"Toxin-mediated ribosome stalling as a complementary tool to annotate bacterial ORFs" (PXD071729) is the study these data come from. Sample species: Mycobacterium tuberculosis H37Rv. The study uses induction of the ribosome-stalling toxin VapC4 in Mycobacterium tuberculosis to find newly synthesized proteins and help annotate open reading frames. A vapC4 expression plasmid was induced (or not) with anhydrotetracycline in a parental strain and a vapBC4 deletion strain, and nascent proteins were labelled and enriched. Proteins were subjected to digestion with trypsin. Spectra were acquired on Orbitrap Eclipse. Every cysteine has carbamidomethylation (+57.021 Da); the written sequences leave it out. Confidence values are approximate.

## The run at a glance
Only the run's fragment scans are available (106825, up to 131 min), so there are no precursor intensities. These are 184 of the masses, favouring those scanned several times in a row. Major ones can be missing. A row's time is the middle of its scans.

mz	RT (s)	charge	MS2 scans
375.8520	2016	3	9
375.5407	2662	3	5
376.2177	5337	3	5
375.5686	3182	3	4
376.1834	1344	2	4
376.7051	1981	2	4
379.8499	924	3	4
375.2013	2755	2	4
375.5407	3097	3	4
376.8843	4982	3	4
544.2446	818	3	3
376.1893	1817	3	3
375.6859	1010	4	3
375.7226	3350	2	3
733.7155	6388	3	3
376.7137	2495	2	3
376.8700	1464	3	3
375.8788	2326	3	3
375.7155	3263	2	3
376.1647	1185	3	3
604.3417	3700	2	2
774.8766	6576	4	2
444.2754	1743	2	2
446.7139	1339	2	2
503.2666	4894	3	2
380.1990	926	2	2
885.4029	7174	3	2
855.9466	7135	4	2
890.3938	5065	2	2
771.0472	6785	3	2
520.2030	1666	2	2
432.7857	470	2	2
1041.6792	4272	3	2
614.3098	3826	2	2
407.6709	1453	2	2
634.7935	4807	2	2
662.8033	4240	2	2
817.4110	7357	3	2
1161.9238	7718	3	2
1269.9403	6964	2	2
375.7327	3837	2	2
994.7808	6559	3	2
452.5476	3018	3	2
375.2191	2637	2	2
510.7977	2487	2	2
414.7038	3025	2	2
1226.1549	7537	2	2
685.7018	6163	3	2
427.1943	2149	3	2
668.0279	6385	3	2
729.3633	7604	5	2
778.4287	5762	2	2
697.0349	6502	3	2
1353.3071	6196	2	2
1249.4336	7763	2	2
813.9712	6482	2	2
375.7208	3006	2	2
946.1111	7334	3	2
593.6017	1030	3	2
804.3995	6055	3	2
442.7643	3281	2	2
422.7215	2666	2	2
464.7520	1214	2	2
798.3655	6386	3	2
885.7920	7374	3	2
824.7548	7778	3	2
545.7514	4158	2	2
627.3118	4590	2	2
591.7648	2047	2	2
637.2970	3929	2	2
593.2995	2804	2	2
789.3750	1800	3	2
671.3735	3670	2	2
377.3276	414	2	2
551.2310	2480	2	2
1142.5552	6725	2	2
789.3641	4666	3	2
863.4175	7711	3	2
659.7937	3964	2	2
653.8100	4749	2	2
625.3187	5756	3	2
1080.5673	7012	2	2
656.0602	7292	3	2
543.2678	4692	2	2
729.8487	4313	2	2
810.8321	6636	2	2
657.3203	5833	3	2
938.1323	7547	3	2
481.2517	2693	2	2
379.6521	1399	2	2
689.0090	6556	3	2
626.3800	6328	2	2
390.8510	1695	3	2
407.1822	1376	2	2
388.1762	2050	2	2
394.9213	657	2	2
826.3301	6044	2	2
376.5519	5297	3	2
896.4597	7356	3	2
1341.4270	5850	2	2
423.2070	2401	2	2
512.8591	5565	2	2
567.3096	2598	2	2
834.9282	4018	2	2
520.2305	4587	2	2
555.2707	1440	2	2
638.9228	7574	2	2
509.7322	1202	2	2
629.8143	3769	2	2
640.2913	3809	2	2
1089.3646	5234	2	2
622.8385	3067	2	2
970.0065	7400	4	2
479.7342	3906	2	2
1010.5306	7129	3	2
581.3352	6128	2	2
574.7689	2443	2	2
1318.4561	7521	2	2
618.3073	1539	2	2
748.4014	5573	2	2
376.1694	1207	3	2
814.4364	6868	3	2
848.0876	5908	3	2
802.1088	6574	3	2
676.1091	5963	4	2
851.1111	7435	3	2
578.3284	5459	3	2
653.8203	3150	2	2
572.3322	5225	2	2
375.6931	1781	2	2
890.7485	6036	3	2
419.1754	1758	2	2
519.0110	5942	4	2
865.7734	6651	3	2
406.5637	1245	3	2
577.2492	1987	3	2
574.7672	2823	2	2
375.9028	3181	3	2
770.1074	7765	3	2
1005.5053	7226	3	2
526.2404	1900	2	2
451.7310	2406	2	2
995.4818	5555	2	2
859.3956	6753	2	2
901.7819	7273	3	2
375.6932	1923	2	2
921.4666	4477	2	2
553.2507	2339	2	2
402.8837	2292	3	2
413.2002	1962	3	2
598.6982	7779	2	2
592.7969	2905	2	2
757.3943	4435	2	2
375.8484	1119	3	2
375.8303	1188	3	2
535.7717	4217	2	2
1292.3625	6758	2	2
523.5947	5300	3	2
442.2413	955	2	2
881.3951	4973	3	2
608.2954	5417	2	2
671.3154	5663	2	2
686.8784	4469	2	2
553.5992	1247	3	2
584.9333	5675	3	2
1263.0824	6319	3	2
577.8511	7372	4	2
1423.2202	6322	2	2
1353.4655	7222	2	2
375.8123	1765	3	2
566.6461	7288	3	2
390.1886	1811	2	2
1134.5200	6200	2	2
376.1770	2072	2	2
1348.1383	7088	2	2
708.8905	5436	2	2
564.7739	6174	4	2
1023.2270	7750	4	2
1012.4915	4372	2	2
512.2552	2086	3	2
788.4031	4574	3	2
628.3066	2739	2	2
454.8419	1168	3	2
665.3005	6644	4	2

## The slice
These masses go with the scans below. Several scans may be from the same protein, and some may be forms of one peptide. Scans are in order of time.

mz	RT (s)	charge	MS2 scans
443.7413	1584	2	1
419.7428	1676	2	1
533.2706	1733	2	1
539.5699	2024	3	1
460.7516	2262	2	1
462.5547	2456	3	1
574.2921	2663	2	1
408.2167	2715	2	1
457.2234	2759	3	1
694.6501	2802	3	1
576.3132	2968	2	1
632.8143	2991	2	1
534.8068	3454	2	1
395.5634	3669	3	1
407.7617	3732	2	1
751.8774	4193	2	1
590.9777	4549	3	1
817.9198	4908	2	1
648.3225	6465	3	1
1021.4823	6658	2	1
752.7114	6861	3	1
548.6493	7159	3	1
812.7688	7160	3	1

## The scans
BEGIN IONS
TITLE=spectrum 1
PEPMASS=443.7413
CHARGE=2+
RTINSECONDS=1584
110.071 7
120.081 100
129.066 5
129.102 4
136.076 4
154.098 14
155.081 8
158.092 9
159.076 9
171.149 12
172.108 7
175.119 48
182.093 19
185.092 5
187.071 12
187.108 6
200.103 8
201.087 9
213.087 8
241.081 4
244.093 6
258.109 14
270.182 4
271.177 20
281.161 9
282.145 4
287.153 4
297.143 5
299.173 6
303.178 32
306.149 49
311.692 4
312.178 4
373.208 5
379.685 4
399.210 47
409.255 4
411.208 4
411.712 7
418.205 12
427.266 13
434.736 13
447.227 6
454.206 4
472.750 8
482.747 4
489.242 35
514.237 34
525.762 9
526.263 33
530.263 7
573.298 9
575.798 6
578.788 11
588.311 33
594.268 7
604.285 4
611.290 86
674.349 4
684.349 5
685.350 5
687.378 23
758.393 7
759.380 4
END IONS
Fragment annotation: y1-NH3 = 158.092; a2 = 172.108; y1 = 175.119; b2-H2O = 182.093; b2 = 200.103; int(DAG) = 244.093; int(ADA) = 258.109; int(AVV) = 270.182; a3 = 271.177; b3-H2O = 281.161; b3-NH3 = 282.145; b3 = 299.173; y3 = 303.178; y4 = 418.205; p-H2O++ = 434.736; y5 = 489.242; y6 = 588.311; y7 = 687.378
Rank 1: QAVVADAGR
Probability correct: 99%
Close rivals: n/a

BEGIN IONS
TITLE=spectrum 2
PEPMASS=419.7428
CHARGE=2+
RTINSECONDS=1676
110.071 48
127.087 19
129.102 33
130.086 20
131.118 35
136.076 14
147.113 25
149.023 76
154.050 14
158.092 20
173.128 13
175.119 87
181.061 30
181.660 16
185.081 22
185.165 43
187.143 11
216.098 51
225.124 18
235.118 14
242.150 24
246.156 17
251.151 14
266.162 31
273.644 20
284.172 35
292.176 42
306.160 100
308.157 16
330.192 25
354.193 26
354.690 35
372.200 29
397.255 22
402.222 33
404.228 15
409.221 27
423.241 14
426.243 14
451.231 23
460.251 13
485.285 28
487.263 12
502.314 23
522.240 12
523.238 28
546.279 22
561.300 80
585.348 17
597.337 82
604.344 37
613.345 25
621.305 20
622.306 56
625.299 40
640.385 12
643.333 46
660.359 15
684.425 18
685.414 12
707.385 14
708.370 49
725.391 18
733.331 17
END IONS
Fragment annotation: Imm-H = 110.071; y1-H2O = 129.102; y1-NH3 = 130.086; y1 = 147.113; b2-NH3 = 225.124; b2 = 242.150; y2-H2O = 266.162; y2 = 284.172; y6-H2O++ = 354.193; y6-NH3++ = 354.690; y3 = 397.255; int(AELH) = 451.231; y5 = 597.337; y6-H2O = 707.385; y6-NH3 = 708.370; y6 = 725.391
Rank 1: LQAELHK
Probability correct: 99%
Close rivals: n/a

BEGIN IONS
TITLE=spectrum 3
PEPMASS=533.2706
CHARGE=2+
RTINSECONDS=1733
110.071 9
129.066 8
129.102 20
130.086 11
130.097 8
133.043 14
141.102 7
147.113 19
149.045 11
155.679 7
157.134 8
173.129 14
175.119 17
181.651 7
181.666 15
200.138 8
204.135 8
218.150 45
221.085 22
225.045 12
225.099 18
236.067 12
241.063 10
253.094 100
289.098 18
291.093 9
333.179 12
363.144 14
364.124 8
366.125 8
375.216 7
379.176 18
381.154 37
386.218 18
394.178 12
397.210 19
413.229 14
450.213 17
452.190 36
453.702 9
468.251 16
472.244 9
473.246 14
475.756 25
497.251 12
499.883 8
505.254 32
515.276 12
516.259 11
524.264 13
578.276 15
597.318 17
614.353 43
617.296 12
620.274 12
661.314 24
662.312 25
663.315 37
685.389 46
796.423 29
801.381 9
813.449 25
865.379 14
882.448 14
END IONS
Fragment annotation: Imm-H = 110.071; y1-H2O = 129.102; y1-NH3 = 130.086; y1 = 147.113; y2-H2O = 200.138; y2 = 218.150; a2 = 225.099; b2 = 253.094; y3 = 333.179; b3-H2O = 363.144; b3-NH3 = 364.124; b3 = 381.154; int(PALD) = 397.210; b4 = 452.190; y9++ = 475.756; p-H2O++ = 524.264; y6 = 614.353; b6 = 620.274; y7 = 685.389; y8-NH3 = 796.423; y8 = 813.449
Rank 1: DHQAPALDAK
Probability correct: 99%
Close rivals: n/a

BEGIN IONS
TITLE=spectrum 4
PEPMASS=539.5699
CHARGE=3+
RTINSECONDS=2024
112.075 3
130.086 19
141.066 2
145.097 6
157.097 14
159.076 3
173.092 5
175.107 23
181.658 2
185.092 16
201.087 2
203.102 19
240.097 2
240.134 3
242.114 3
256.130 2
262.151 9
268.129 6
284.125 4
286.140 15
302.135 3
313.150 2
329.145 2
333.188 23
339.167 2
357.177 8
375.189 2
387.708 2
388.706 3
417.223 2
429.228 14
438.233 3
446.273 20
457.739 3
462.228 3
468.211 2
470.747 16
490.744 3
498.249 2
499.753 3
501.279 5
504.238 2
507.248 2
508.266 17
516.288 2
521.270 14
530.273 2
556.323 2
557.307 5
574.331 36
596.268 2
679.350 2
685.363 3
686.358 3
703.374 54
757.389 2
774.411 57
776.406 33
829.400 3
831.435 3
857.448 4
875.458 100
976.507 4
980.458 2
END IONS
Fragment annotation: y4 = 501.279; y7 = 829.400
Rank 1: CEYHPTPACPQTR
Probability correct: 60%
Close rivals: n/a
Likely co-fragmented peptide: VGM[Oxidation]PYVNQR (2+), giving b2 = 157.097; y3 = 417.223; y4 = 516.288; y5 = 679.350; y6 = 776.406; y8 = 980.458

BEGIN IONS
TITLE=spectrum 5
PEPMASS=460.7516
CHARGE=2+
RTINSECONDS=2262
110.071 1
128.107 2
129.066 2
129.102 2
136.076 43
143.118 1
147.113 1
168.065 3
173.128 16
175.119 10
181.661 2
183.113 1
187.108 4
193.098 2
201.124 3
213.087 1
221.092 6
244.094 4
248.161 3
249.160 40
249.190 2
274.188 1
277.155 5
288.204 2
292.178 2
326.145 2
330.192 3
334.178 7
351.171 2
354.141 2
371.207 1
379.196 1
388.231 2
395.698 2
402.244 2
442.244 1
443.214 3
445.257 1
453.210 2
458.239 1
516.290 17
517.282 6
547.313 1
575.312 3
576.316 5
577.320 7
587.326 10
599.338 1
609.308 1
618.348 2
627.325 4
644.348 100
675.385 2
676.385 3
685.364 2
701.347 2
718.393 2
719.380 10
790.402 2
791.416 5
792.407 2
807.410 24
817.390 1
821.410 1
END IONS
Fragment annotation: int(GA) = 129.066; Imm-Y = 136.076; y1 = 175.119; int(YG-CO) = 193.098; int(YG) = 221.092; a2 = 249.160; y2 = 274.188; b2 = 277.155; b3 = 334.178; y3-NH3 = 371.207; y3 = 388.231; y8-NH3++ = 395.698; y4-NH3 = 442.244; y5 = 516.290; y6 = 587.326; y7-NH3 = 627.325; y7 = 644.348; y8 = 807.410
Rank 1: LYGAGANVR
Probability correct: 99%
Close rivals: n/a

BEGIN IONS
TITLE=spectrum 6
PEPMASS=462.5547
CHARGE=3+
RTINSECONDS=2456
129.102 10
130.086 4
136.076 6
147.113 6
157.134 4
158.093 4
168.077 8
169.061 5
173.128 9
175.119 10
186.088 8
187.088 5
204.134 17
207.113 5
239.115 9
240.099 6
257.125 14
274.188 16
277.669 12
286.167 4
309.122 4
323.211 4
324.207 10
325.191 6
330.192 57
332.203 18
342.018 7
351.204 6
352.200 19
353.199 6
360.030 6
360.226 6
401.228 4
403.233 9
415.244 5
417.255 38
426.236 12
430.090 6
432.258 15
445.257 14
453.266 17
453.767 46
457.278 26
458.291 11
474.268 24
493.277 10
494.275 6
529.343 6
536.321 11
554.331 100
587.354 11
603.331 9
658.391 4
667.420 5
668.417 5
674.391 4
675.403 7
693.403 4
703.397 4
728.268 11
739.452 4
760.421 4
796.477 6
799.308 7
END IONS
Fragment annotation: y1-NH3 = 158.093; y1 = 175.119; y2 = 274.188; y3 = 403.233; y4 = 474.268; y5 = 587.354; y6 = 658.391; b6 = 728.268; b7 = 799.308
Rank 1: M[Oxidation]AHDEQALAEVR
Probability correct: 90%
Close rivals: n/a
Likely co-fragmented peptide: QGALPPGVGK (2+), giving y1 = 147.113; b2 = 186.088; y2 = 204.134; b3 = 257.125; y4 = 360.226; y5 = 457.278; y6 = 554.331; y7 = 667.420

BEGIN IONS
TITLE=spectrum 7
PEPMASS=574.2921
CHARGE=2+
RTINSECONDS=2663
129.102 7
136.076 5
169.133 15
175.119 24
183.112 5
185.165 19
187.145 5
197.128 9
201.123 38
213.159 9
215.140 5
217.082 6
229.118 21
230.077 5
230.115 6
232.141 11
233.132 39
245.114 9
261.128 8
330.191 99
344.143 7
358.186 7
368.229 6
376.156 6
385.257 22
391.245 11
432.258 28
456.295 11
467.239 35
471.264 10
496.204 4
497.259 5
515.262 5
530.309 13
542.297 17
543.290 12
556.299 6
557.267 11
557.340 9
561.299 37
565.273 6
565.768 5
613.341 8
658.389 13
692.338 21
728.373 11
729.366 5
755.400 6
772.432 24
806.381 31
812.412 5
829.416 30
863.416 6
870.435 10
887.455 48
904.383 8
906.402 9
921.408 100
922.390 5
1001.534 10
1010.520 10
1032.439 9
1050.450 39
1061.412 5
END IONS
Fragment annotation: y1 = 175.119; b2-CH4SO = 197.128; a2 = 233.132; b2 = 261.128; y3-NH3 = 368.229; b3 = 376.156; y3 = 385.257; y4 = 456.295; p-CH4SO++ = 542.297; y5 = 557.340; y6 = 658.389; y7-NH3 = 755.400; y7 = 772.432; y8-NH3 = 870.435; y8 = 887.455
Rank 1: M[Oxidation]LDNTTAPLR
Probability correct: 99%
Close rivals: n/a
Likely co-fragmented peptide: VEDNMESIGR (2+), giving b2 = 229.118; y2 = 232.141; b3 = 344.143; y4 = 432.258; y5 = 561.299; y6 = 692.338; y7 = 806.381; y8 = 921.408; y9 = 1050.450

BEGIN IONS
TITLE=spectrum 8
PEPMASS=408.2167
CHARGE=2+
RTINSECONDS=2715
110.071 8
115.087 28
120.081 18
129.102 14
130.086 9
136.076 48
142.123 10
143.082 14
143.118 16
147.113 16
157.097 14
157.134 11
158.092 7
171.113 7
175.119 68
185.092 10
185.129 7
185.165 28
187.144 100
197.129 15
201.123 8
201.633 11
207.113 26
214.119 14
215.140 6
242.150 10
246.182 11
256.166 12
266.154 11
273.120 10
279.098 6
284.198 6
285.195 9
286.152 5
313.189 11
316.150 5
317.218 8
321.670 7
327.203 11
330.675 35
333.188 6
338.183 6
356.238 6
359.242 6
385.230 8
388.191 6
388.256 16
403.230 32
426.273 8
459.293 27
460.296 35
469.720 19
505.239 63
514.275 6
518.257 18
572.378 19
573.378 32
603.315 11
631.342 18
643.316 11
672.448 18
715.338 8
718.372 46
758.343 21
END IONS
Fragment annotation: a2 = 157.097; y1-NH3 = 158.092; y1 = 175.119; b2 = 185.092; y2-NH3 = 273.120; y3 = 403.230; y4 = 518.257; y5 = 631.342; y6 = 718.372
Rank 1: PSIDIDR
Probability correct: 99%
Close rivals: n/a
Likely co-fragmented peptide: AAVIAAAVK (2+), giving b2 = 143.082; y1 = 147.113; b3 = 242.150; y2 = 246.182; y3 = 317.218; y4 = 388.256; b5 = 426.273; y5 = 459.293; y6 = 572.378

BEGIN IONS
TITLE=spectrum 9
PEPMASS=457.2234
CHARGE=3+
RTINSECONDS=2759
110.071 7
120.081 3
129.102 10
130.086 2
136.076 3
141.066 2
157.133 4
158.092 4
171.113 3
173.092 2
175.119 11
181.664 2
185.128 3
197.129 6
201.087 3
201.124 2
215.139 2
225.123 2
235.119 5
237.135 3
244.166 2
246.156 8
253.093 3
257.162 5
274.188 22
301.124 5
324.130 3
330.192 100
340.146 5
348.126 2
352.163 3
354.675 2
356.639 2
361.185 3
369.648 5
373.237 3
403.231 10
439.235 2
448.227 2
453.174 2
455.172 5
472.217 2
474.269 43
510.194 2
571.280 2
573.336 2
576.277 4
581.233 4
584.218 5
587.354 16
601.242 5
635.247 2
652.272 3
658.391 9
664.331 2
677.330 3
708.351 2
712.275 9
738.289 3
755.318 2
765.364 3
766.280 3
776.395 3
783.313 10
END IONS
Compared with scan 6, this peptide measures about 15.99 Da lighter. Recurring here: that scan's y1, y2, y3, y4, y5 and y6. Moved by the same mass: that scan's b6 to 712.275, b7 to 783.313.
Fragment annotation: Imm-H = 110.071; int(AL-CO) = 157.133; y1-NH3 = 158.092; int(AE-CO) = 173.092; y1 = 175.119; int(AL) = 185.128; int(AE) = 201.087; int(HD) = 253.093; y2-NH3 = 257.162; y2 = 274.188; int(AHD) = 324.130; b3 = 340.146; b6-NH3++ = 348.126; b6++ = 356.639; y3 = 403.231; int(AHDE) = 453.174; b4 = 455.172; y4 = 474.269; int(HDEQ) = 510.194; b5 = 584.218; y5 = 587.354; y6 = 658.391; b6 = 712.275; a7 = 755.318; b7-NH3 = 766.280; b7 = 783.313
Rank 1: MAHDEQALAEVR
Probability correct: 99%
Close rivals: n/a

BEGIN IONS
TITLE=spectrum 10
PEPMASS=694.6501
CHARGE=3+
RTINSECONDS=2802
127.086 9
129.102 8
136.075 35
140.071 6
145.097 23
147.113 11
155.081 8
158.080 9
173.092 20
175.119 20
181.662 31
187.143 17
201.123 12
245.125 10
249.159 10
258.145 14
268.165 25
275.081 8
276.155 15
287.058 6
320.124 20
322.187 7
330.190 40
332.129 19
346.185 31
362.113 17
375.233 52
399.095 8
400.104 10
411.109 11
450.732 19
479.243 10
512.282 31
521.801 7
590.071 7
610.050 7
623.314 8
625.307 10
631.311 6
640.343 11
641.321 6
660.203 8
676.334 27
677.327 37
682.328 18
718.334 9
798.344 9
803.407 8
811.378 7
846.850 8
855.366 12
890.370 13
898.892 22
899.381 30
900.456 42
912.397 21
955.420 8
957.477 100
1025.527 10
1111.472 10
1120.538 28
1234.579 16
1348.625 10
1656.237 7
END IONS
Fragment annotation: y1-H2O = 129.102; Imm-Y = 136.075; a2 = 145.097; y1 = 147.113; b2-H2O = 155.081; b2 = 173.092; int(IS) = 201.123; y2-H2O = 258.145; b3-H2O = 268.165; int(NC) = 275.081; y2 = 276.155; int(SNC) = 362.113; y7++ = 450.732; y8++ = 479.243; y4 = 512.282; y5-NH3 = 623.314; int(PYQHV) = 625.307; y5 = 640.343; y12++ = 718.334; y13++ = 798.344; y6 = 803.407; y14-NH3++ = 846.850; y14++ = 855.366; y15-NH3++ = 890.370; y15++ = 898.892; y7 = 900.456; y16++ = 955.420; y8 = 957.477; y9 = 1120.538; y10 = 1234.579; y11 = 1348.625
Rank 1: ATISNCSNNYGPYQHVEK
Probability correct: 99%
Close rivals: n/a

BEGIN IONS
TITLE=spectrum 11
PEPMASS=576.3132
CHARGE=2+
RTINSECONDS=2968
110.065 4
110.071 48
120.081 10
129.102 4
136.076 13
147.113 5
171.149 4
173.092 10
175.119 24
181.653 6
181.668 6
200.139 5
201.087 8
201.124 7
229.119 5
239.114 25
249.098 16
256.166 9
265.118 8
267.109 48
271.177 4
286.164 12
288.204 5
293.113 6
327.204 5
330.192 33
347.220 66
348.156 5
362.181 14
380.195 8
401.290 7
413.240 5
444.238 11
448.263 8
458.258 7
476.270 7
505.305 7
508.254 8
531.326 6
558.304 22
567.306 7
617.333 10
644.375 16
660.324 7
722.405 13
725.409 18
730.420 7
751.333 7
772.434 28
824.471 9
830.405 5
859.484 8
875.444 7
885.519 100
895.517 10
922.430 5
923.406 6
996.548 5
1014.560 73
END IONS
Fragment annotation: Imm-H = 110.071; y1 = 175.119; a2 = 239.114; b2-H2O = 249.098; b2 = 267.109; y2-NH3 = 271.177; y2 = 288.204; b3-H2O = 362.181; b3 = 380.195; y3 = 401.290; b4 = 508.254; p-H2O++ = 567.306; y5 = 644.375; b6 = 751.333; y6 = 772.434; y7 = 885.519; y8-H2O = 996.548; y8 = 1014.560
Rank 1: HELQNEILR
Probability correct: 99%
Close rivals: n/a

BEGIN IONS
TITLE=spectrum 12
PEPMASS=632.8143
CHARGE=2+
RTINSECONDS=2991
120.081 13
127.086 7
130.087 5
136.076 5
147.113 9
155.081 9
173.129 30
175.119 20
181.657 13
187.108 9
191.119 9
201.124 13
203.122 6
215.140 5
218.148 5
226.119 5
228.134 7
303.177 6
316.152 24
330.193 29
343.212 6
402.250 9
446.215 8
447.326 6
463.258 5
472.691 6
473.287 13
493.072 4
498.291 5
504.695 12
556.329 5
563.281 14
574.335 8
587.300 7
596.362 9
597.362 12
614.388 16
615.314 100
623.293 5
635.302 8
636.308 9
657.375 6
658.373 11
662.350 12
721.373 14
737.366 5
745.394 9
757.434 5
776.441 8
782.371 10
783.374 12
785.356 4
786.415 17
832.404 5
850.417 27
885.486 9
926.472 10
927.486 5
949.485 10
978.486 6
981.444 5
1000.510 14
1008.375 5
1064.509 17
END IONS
Fragment annotation: a2 = 173.129; y1 = 175.119; b2 = 201.124; y2 = 303.177; b3 = 316.152; y3 = 402.250; y4 = 473.287; y5-H2O = 556.329; y5 = 574.335; y6-CH4SO = 657.375; y6 = 721.373; y7-CH4SO = 786.415; y7-H2O = 832.404; y7 = 850.417; y8-CH4SO = 885.486; y8 = 949.485; y9-CH4SO = 1000.510; y9 = 1064.509
Rank 1: SLDVEM[Oxidation]TAVQR
Probability correct: 99%
Close rivals: n/a

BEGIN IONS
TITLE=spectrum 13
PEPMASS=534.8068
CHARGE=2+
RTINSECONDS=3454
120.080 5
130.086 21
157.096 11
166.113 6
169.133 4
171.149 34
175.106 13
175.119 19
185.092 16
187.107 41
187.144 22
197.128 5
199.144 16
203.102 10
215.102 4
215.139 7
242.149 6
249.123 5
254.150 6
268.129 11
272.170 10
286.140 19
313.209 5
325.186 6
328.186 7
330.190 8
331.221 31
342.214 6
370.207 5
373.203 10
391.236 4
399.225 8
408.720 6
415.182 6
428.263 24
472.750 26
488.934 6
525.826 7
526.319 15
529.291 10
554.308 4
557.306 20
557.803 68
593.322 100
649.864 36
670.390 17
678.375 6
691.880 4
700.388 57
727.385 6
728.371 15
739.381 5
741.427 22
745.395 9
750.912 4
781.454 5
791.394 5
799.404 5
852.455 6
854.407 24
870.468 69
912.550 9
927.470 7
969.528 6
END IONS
Fragment annotation: a2 = 171.149; y1 = 175.119; b2 = 199.144; int(GPV) = 254.150; b3 = 328.186; b4 = 399.225; y4 = 428.263; y5 = 557.306; y6 = 670.390; y7 = 741.427; y8-H2O = 852.455; y8 = 870.468; y9 = 969.528
Rank 1: VVEALEGPVR
Probability correct: 99%
Close rivals: n/a

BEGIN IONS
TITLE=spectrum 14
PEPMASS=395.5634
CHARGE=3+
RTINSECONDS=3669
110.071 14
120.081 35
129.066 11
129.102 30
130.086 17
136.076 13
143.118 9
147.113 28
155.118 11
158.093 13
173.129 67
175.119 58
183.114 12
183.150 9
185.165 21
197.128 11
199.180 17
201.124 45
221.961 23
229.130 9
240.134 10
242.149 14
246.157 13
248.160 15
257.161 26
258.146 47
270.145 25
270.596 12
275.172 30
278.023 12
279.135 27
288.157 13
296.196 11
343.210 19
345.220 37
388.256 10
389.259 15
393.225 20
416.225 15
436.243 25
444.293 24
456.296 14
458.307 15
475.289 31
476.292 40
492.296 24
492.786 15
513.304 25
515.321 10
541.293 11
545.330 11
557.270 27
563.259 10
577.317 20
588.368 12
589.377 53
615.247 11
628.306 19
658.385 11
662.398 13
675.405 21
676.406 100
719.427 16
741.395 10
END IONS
Fragment annotation: y1-NH3 = 158.093; y1 = 175.119; y2-NH3 = 229.130; y2 = 246.157; b5++ = 279.135; y3 = 345.220; y4 = 444.293; b5 = 557.270; b6 = 628.306; b7 = 741.395
Rank 1: GRLDDALVVAR
Probability correct: 99%
Close rivals: n/a
Likely co-fragmented peptide: LSLSIQK (2+), giving y1 = 147.113; b2 = 201.124; y2 = 275.172; y3 = 388.256; y4 = 475.289; y5 = 588.368; y6 = 675.405

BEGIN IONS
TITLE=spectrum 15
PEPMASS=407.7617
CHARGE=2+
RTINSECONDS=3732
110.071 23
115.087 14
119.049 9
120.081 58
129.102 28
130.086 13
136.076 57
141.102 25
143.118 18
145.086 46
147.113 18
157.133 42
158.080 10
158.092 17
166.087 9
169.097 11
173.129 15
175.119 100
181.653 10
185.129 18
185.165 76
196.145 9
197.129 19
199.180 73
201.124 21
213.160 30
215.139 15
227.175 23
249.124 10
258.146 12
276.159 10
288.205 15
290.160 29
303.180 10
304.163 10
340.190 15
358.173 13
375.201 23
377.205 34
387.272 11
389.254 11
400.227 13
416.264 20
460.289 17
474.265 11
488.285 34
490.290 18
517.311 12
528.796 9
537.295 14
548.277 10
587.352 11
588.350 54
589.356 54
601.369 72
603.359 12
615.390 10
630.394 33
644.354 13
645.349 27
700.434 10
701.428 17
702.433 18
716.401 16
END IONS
Fragment annotation: y1-NH3 = 158.092; y1 = 175.119; a2 = 199.180; b2 = 227.175; y3 = 389.254; y4 = 517.311; y5 = 588.350; y6 = 701.428
Rank 1: LLAQLTR
Probability correct: 65%
Close rivals: IALTQIR (10%)
Another sequence also explains some of the peaks.
Likely co-fragmented peptide: LVIIAER (2+), giving b2 = 213.160; y2 = 304.163; y3 = 375.201; y4 = 488.285; y5 = 601.369; y6 = 700.434

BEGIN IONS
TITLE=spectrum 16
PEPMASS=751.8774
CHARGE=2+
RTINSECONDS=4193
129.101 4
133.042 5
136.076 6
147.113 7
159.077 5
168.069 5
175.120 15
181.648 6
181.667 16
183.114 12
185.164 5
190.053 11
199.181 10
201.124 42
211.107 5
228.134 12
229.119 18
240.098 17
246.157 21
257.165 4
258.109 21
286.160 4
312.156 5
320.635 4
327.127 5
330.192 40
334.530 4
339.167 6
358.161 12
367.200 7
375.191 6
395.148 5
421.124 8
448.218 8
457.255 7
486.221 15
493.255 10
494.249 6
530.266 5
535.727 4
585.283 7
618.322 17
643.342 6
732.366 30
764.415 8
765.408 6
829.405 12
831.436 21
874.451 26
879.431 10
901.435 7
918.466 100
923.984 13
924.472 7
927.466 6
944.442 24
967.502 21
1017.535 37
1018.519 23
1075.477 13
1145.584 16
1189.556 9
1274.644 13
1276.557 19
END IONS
Fragment annotation: y1 = 175.120; a2 = 201.124; b2-H2O = 211.107; int(QV) = 228.134; b2 = 229.119; int(EQ-H2O) = 240.098; y2 = 246.157; int(EQ) = 258.109; b3 = 358.161; y4 = 448.218; b4 = 486.221; b5 = 585.283; y6 = 618.322; y7 = 732.366; y8 = 831.436; y9-NH3 = 901.435; y9 = 918.466; y10 = 1017.535; y11 = 1145.584; y12 = 1274.644
Rank 1: DIEQVSVNGLSDAR
Probability correct: 99%
Close rivals: n/a

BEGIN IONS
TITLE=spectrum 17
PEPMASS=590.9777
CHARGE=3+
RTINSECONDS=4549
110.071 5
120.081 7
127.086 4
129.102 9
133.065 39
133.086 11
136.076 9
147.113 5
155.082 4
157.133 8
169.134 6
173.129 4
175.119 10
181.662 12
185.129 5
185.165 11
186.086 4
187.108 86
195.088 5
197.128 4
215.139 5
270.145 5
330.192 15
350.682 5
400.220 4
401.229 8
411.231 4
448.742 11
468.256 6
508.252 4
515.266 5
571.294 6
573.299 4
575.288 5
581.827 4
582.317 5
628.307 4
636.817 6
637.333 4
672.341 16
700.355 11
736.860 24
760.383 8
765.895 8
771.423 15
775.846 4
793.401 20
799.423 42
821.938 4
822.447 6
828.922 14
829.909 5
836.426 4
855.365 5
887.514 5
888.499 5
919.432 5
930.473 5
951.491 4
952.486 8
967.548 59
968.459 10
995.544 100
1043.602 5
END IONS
Fragment annotation: a2 = 157.133; y1 = 175.119; b2 = 185.129; y10-NH3++ = 628.307; y10++ = 636.817; y11++ = 672.341; y12++ = 736.860; y13++ = 793.401; y14++ = 828.922
Rank 1: LAIEAQAEIDREQQR picked at isotope +1
Probability correct: 90%
Close rivals: n/a

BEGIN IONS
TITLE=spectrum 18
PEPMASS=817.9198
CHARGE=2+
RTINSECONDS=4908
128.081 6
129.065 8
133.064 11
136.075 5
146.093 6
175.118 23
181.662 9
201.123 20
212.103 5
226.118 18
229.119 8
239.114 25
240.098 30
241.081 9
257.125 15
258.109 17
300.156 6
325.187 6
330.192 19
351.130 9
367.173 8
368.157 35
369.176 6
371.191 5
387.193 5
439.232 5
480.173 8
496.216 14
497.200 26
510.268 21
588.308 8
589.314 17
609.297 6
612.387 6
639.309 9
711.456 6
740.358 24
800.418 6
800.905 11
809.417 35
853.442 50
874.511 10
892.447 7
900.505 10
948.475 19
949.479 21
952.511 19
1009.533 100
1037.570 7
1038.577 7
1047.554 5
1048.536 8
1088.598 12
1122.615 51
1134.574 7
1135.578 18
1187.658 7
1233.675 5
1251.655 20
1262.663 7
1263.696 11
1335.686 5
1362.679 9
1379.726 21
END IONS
Fragment annotation: y1 = 175.118; a2 = 201.123; b2 = 229.119; b3 = 300.156; b4-H2O = 369.176; b4 = 387.193; p-NH3++ = 809.417; y8 = 892.447; y9 = 949.479; y10 = 1048.536; y11 = 1135.578; y13 = 1335.686
Rank 1: DLASLSVGSTGELTQ[Deamidated]R
Probability correct: 70%
Close rivals: n/a

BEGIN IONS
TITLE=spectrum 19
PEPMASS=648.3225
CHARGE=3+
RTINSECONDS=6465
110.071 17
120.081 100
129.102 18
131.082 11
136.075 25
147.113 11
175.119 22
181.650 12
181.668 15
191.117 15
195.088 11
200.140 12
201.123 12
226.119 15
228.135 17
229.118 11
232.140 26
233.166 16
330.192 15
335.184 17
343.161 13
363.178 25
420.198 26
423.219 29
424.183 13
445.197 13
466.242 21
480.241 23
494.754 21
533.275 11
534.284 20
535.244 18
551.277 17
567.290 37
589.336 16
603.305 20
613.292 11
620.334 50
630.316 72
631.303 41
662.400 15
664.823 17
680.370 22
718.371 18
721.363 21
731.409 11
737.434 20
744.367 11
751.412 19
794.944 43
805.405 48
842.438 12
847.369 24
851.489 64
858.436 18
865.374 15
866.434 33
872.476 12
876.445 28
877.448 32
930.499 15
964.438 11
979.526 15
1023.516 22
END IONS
Fragment annotation: Imm-H = 110.071; Imm-Y = 136.075; y1 = 175.119; y2 = 232.140; b8-H2O++ = 424.183; y4 = 466.242; y5 = 567.290; y6 = 680.370; y7 = 751.412; b8-H2O = 847.369; b8 = 865.374; y8 = 866.434; b9 = 964.438; y9 = 979.526
Rank 1: EHPDDAVTVLDALTYAGR
Probability correct: 99%
Close rivals: n/a

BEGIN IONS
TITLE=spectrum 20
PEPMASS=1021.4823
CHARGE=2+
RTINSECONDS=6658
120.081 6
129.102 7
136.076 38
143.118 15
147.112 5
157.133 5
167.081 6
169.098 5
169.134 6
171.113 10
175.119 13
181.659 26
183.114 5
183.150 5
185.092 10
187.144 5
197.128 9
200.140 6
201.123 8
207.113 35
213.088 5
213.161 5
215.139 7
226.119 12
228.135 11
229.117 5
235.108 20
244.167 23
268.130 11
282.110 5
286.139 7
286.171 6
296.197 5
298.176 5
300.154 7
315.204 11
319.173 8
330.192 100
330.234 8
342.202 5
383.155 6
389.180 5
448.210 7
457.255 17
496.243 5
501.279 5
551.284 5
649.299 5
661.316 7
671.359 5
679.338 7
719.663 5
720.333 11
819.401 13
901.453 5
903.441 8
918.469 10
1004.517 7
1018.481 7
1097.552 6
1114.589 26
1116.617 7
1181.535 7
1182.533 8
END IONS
Fragment annotation: y1-H2O = 129.102; Imm-Y = 136.076; y1 = 147.112; a2 = 207.113; b2 = 235.108; y2 = 244.167; int(PST-H2O) = 268.130; int(PST) = 286.139; y3-NH3 = 298.176; int(AID) = 300.154; y3 = 315.204; y4 = 501.279; y5 = 661.316; y7 = 903.441; y8 = 1018.481; y9 = 1181.535; y9 M+1 = 1182.533
Rank 1: YAIDPSTLYDELCWAPK
Probability correct: 99%
Close rivals: n/a

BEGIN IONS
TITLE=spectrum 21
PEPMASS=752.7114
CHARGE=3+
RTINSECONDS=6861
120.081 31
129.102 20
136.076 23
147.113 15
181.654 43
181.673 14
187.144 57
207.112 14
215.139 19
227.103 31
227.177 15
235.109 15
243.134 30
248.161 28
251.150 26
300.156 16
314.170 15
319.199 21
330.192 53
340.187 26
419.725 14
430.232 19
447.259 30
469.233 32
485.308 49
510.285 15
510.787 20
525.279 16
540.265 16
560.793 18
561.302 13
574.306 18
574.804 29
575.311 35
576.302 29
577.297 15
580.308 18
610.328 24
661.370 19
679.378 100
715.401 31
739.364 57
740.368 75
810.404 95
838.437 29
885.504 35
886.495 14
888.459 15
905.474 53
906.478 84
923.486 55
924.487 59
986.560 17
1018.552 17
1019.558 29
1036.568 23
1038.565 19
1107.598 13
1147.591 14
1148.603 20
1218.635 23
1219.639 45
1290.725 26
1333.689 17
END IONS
Fragment annotation: no ion series assigned
Rank 1: no reliable match
A peptide near this m/z would explain some peaks: LHTLDVPELEALLAYEQATK (3+), giving y1 = 147.113; y2 = 248.161; b2 = 251.150; y3 = 319.199; y4 = 447.259; y5 = 576.302; b5 = 580.308; b6 = 679.378; y6 = 739.364; y7 = 810.404; b8 = 905.474; y8 = 923.486; b9 = 1018.552; y9 = 1036.568; y10 = 1107.598; b11 = 1218.635

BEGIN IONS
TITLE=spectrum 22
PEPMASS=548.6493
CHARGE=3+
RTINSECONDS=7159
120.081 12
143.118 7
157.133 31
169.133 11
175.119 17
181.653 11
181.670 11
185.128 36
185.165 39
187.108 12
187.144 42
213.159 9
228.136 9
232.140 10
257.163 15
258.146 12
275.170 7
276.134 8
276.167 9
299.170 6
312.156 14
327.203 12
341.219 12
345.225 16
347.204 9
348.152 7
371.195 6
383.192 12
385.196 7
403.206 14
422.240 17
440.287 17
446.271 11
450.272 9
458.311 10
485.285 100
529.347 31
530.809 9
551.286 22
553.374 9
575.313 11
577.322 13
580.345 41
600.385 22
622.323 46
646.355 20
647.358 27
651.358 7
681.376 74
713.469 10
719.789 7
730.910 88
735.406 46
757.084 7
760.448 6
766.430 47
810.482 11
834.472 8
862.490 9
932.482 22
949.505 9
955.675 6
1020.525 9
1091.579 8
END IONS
Fragment annotation: Imm-F = 120.081; a2 = 185.165; b2 = 213.159; int(IGG) = 228.136; y2-H2O = 257.163; y2-NH3 = 258.146; y2 = 275.170; b4 = 327.203; int(IGGI) = 341.219; int(LAAD) = 371.195; y3 = 422.240; b5 = 440.287; y4 = 551.286; b6 = 553.374; y5 = 622.323; y6 = 735.406; b9 = 810.482; y7 = 834.472; y8-NH3 = 932.482; y8 = 949.505; y9 = 1020.525; y10 = 1091.579
Rank 1: VIGGILAADVLAEFQK
Probability correct: 99%
Close rivals: n/a
Likely co-fragmented peptide: TLPVDALATLAEVATR (3+), giving y1 = 175.119; y2 = 276.167; y3 = 347.204; y4 = 446.271; y5 = 575.313; y6 = 646.355

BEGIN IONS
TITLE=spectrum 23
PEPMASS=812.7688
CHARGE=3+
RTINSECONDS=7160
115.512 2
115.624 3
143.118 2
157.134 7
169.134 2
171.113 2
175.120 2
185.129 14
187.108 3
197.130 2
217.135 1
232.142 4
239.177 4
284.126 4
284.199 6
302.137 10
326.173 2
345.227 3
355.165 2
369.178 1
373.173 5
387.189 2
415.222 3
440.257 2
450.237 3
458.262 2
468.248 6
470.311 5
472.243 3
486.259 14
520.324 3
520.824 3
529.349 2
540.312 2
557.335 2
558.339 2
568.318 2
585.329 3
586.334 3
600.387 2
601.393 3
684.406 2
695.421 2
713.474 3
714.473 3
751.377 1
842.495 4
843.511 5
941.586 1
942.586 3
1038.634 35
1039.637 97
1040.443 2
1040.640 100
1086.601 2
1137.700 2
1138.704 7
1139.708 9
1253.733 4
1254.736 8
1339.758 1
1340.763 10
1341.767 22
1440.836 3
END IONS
Fragment annotation: a2 = 157.134; y1 = 175.120; b2 = 185.129; y4 = 470.311; y6 = 684.406; y10 = 1086.601
Rank 1: ALAADPPILLMDEPFSAVDPVVR
Probability correct: 90%
Close rivals: n/a
Likely co-fragmented peptide: LAVSDVPVELAALIGR (2+), giving y2 = 232.142; b3 = 284.199; y3 = 345.227; b5 = 486.259; y5 = 529.349; b6 = 585.329; y6 = 600.387; y7 = 713.474; y9 = 941.586; y10 = 1038.634; y11 = 1137.700; y13 = 1339.758

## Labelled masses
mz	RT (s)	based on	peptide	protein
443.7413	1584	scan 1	QAVVADAGR	Possible integral membrane protein (O53930)
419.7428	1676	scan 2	LQAELHK	proV
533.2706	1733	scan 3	DHQAPALDAK	Possible integral membrane protein (O53930)
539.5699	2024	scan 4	CEYHPTPACPQTR (uncertain)	Possible integral membrane protein (O53930), if the peptide is right
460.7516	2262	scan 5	LYGAGANVR	rmlB
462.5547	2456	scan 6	M[Oxidation]AHDEQALAEVR	Possible integral membrane protein (O53930)
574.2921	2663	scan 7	M[Oxidation]LDNTTAPLR	Possible integral membrane protein (O53930)
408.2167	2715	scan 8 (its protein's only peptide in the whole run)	PSIDIDR	Probable conserved membrane protein (O69658) (rests on one peptide)
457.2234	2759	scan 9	MAHDEQALAEVR	Possible integral membrane protein (O53930)
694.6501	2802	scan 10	ATISNCSNNYGPYQHVEK	rmlB
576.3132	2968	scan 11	HELQNEILR	proV
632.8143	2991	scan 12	SLDVEM[Oxidation]TAVQR	PPE41
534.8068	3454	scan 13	VVEALEGPVR	Possible integral membrane protein (O53930)
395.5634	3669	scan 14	GRLDDALVVAR	Possible integral membrane protein (O53930)
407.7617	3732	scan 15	LLAQLTR (uncertain)	-
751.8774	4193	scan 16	DIEQVSVNGLSDAR	proV
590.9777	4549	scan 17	LAIEAQAEIDREQQR picked at isotope +1	Possible integral membrane protein (O53930)
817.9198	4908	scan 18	DLASLSVGSTGELTQ[Deamidated]R (uncertain)	Possible integral membrane protein (O53930), if the peptide is right
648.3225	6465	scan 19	EHPDDAVTVLDALTYAGR	rmlB
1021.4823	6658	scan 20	YAIDPSTLYDELCWAPK	rmlB
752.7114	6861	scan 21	no label	-
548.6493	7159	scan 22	VIGGILAADVLAEFQK	proV
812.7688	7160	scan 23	ALAADPPILLMDEPFSAVDPVVR	proV

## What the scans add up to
- Scans 1, 3, 6, 7, 9, 13, 14 and 17: 7 peptides of Possible integral membrane protein (Rv1779c, O53930). These scans cover residues 176-186, 232-262, 357-371, 374-383 and 476-485 of its 597 residues. Scans 4 and 18 may belong here too.
- Scans 2, 11, 16, 22 and 23: 5 peptides of ABC-type quaternary amine transporter (proV, O69724). These scans cover residues 149-187, 258-271 and 348-363 of its 376 residues.
- Scans 5, 10, 19 and 20: 4 peptides of dTDP-glucose 4,6-dehydratase (rmlB, P9WN65). These scans cover residues 23-40, 169-186, 203-211 and 277-293 of its 331 residues.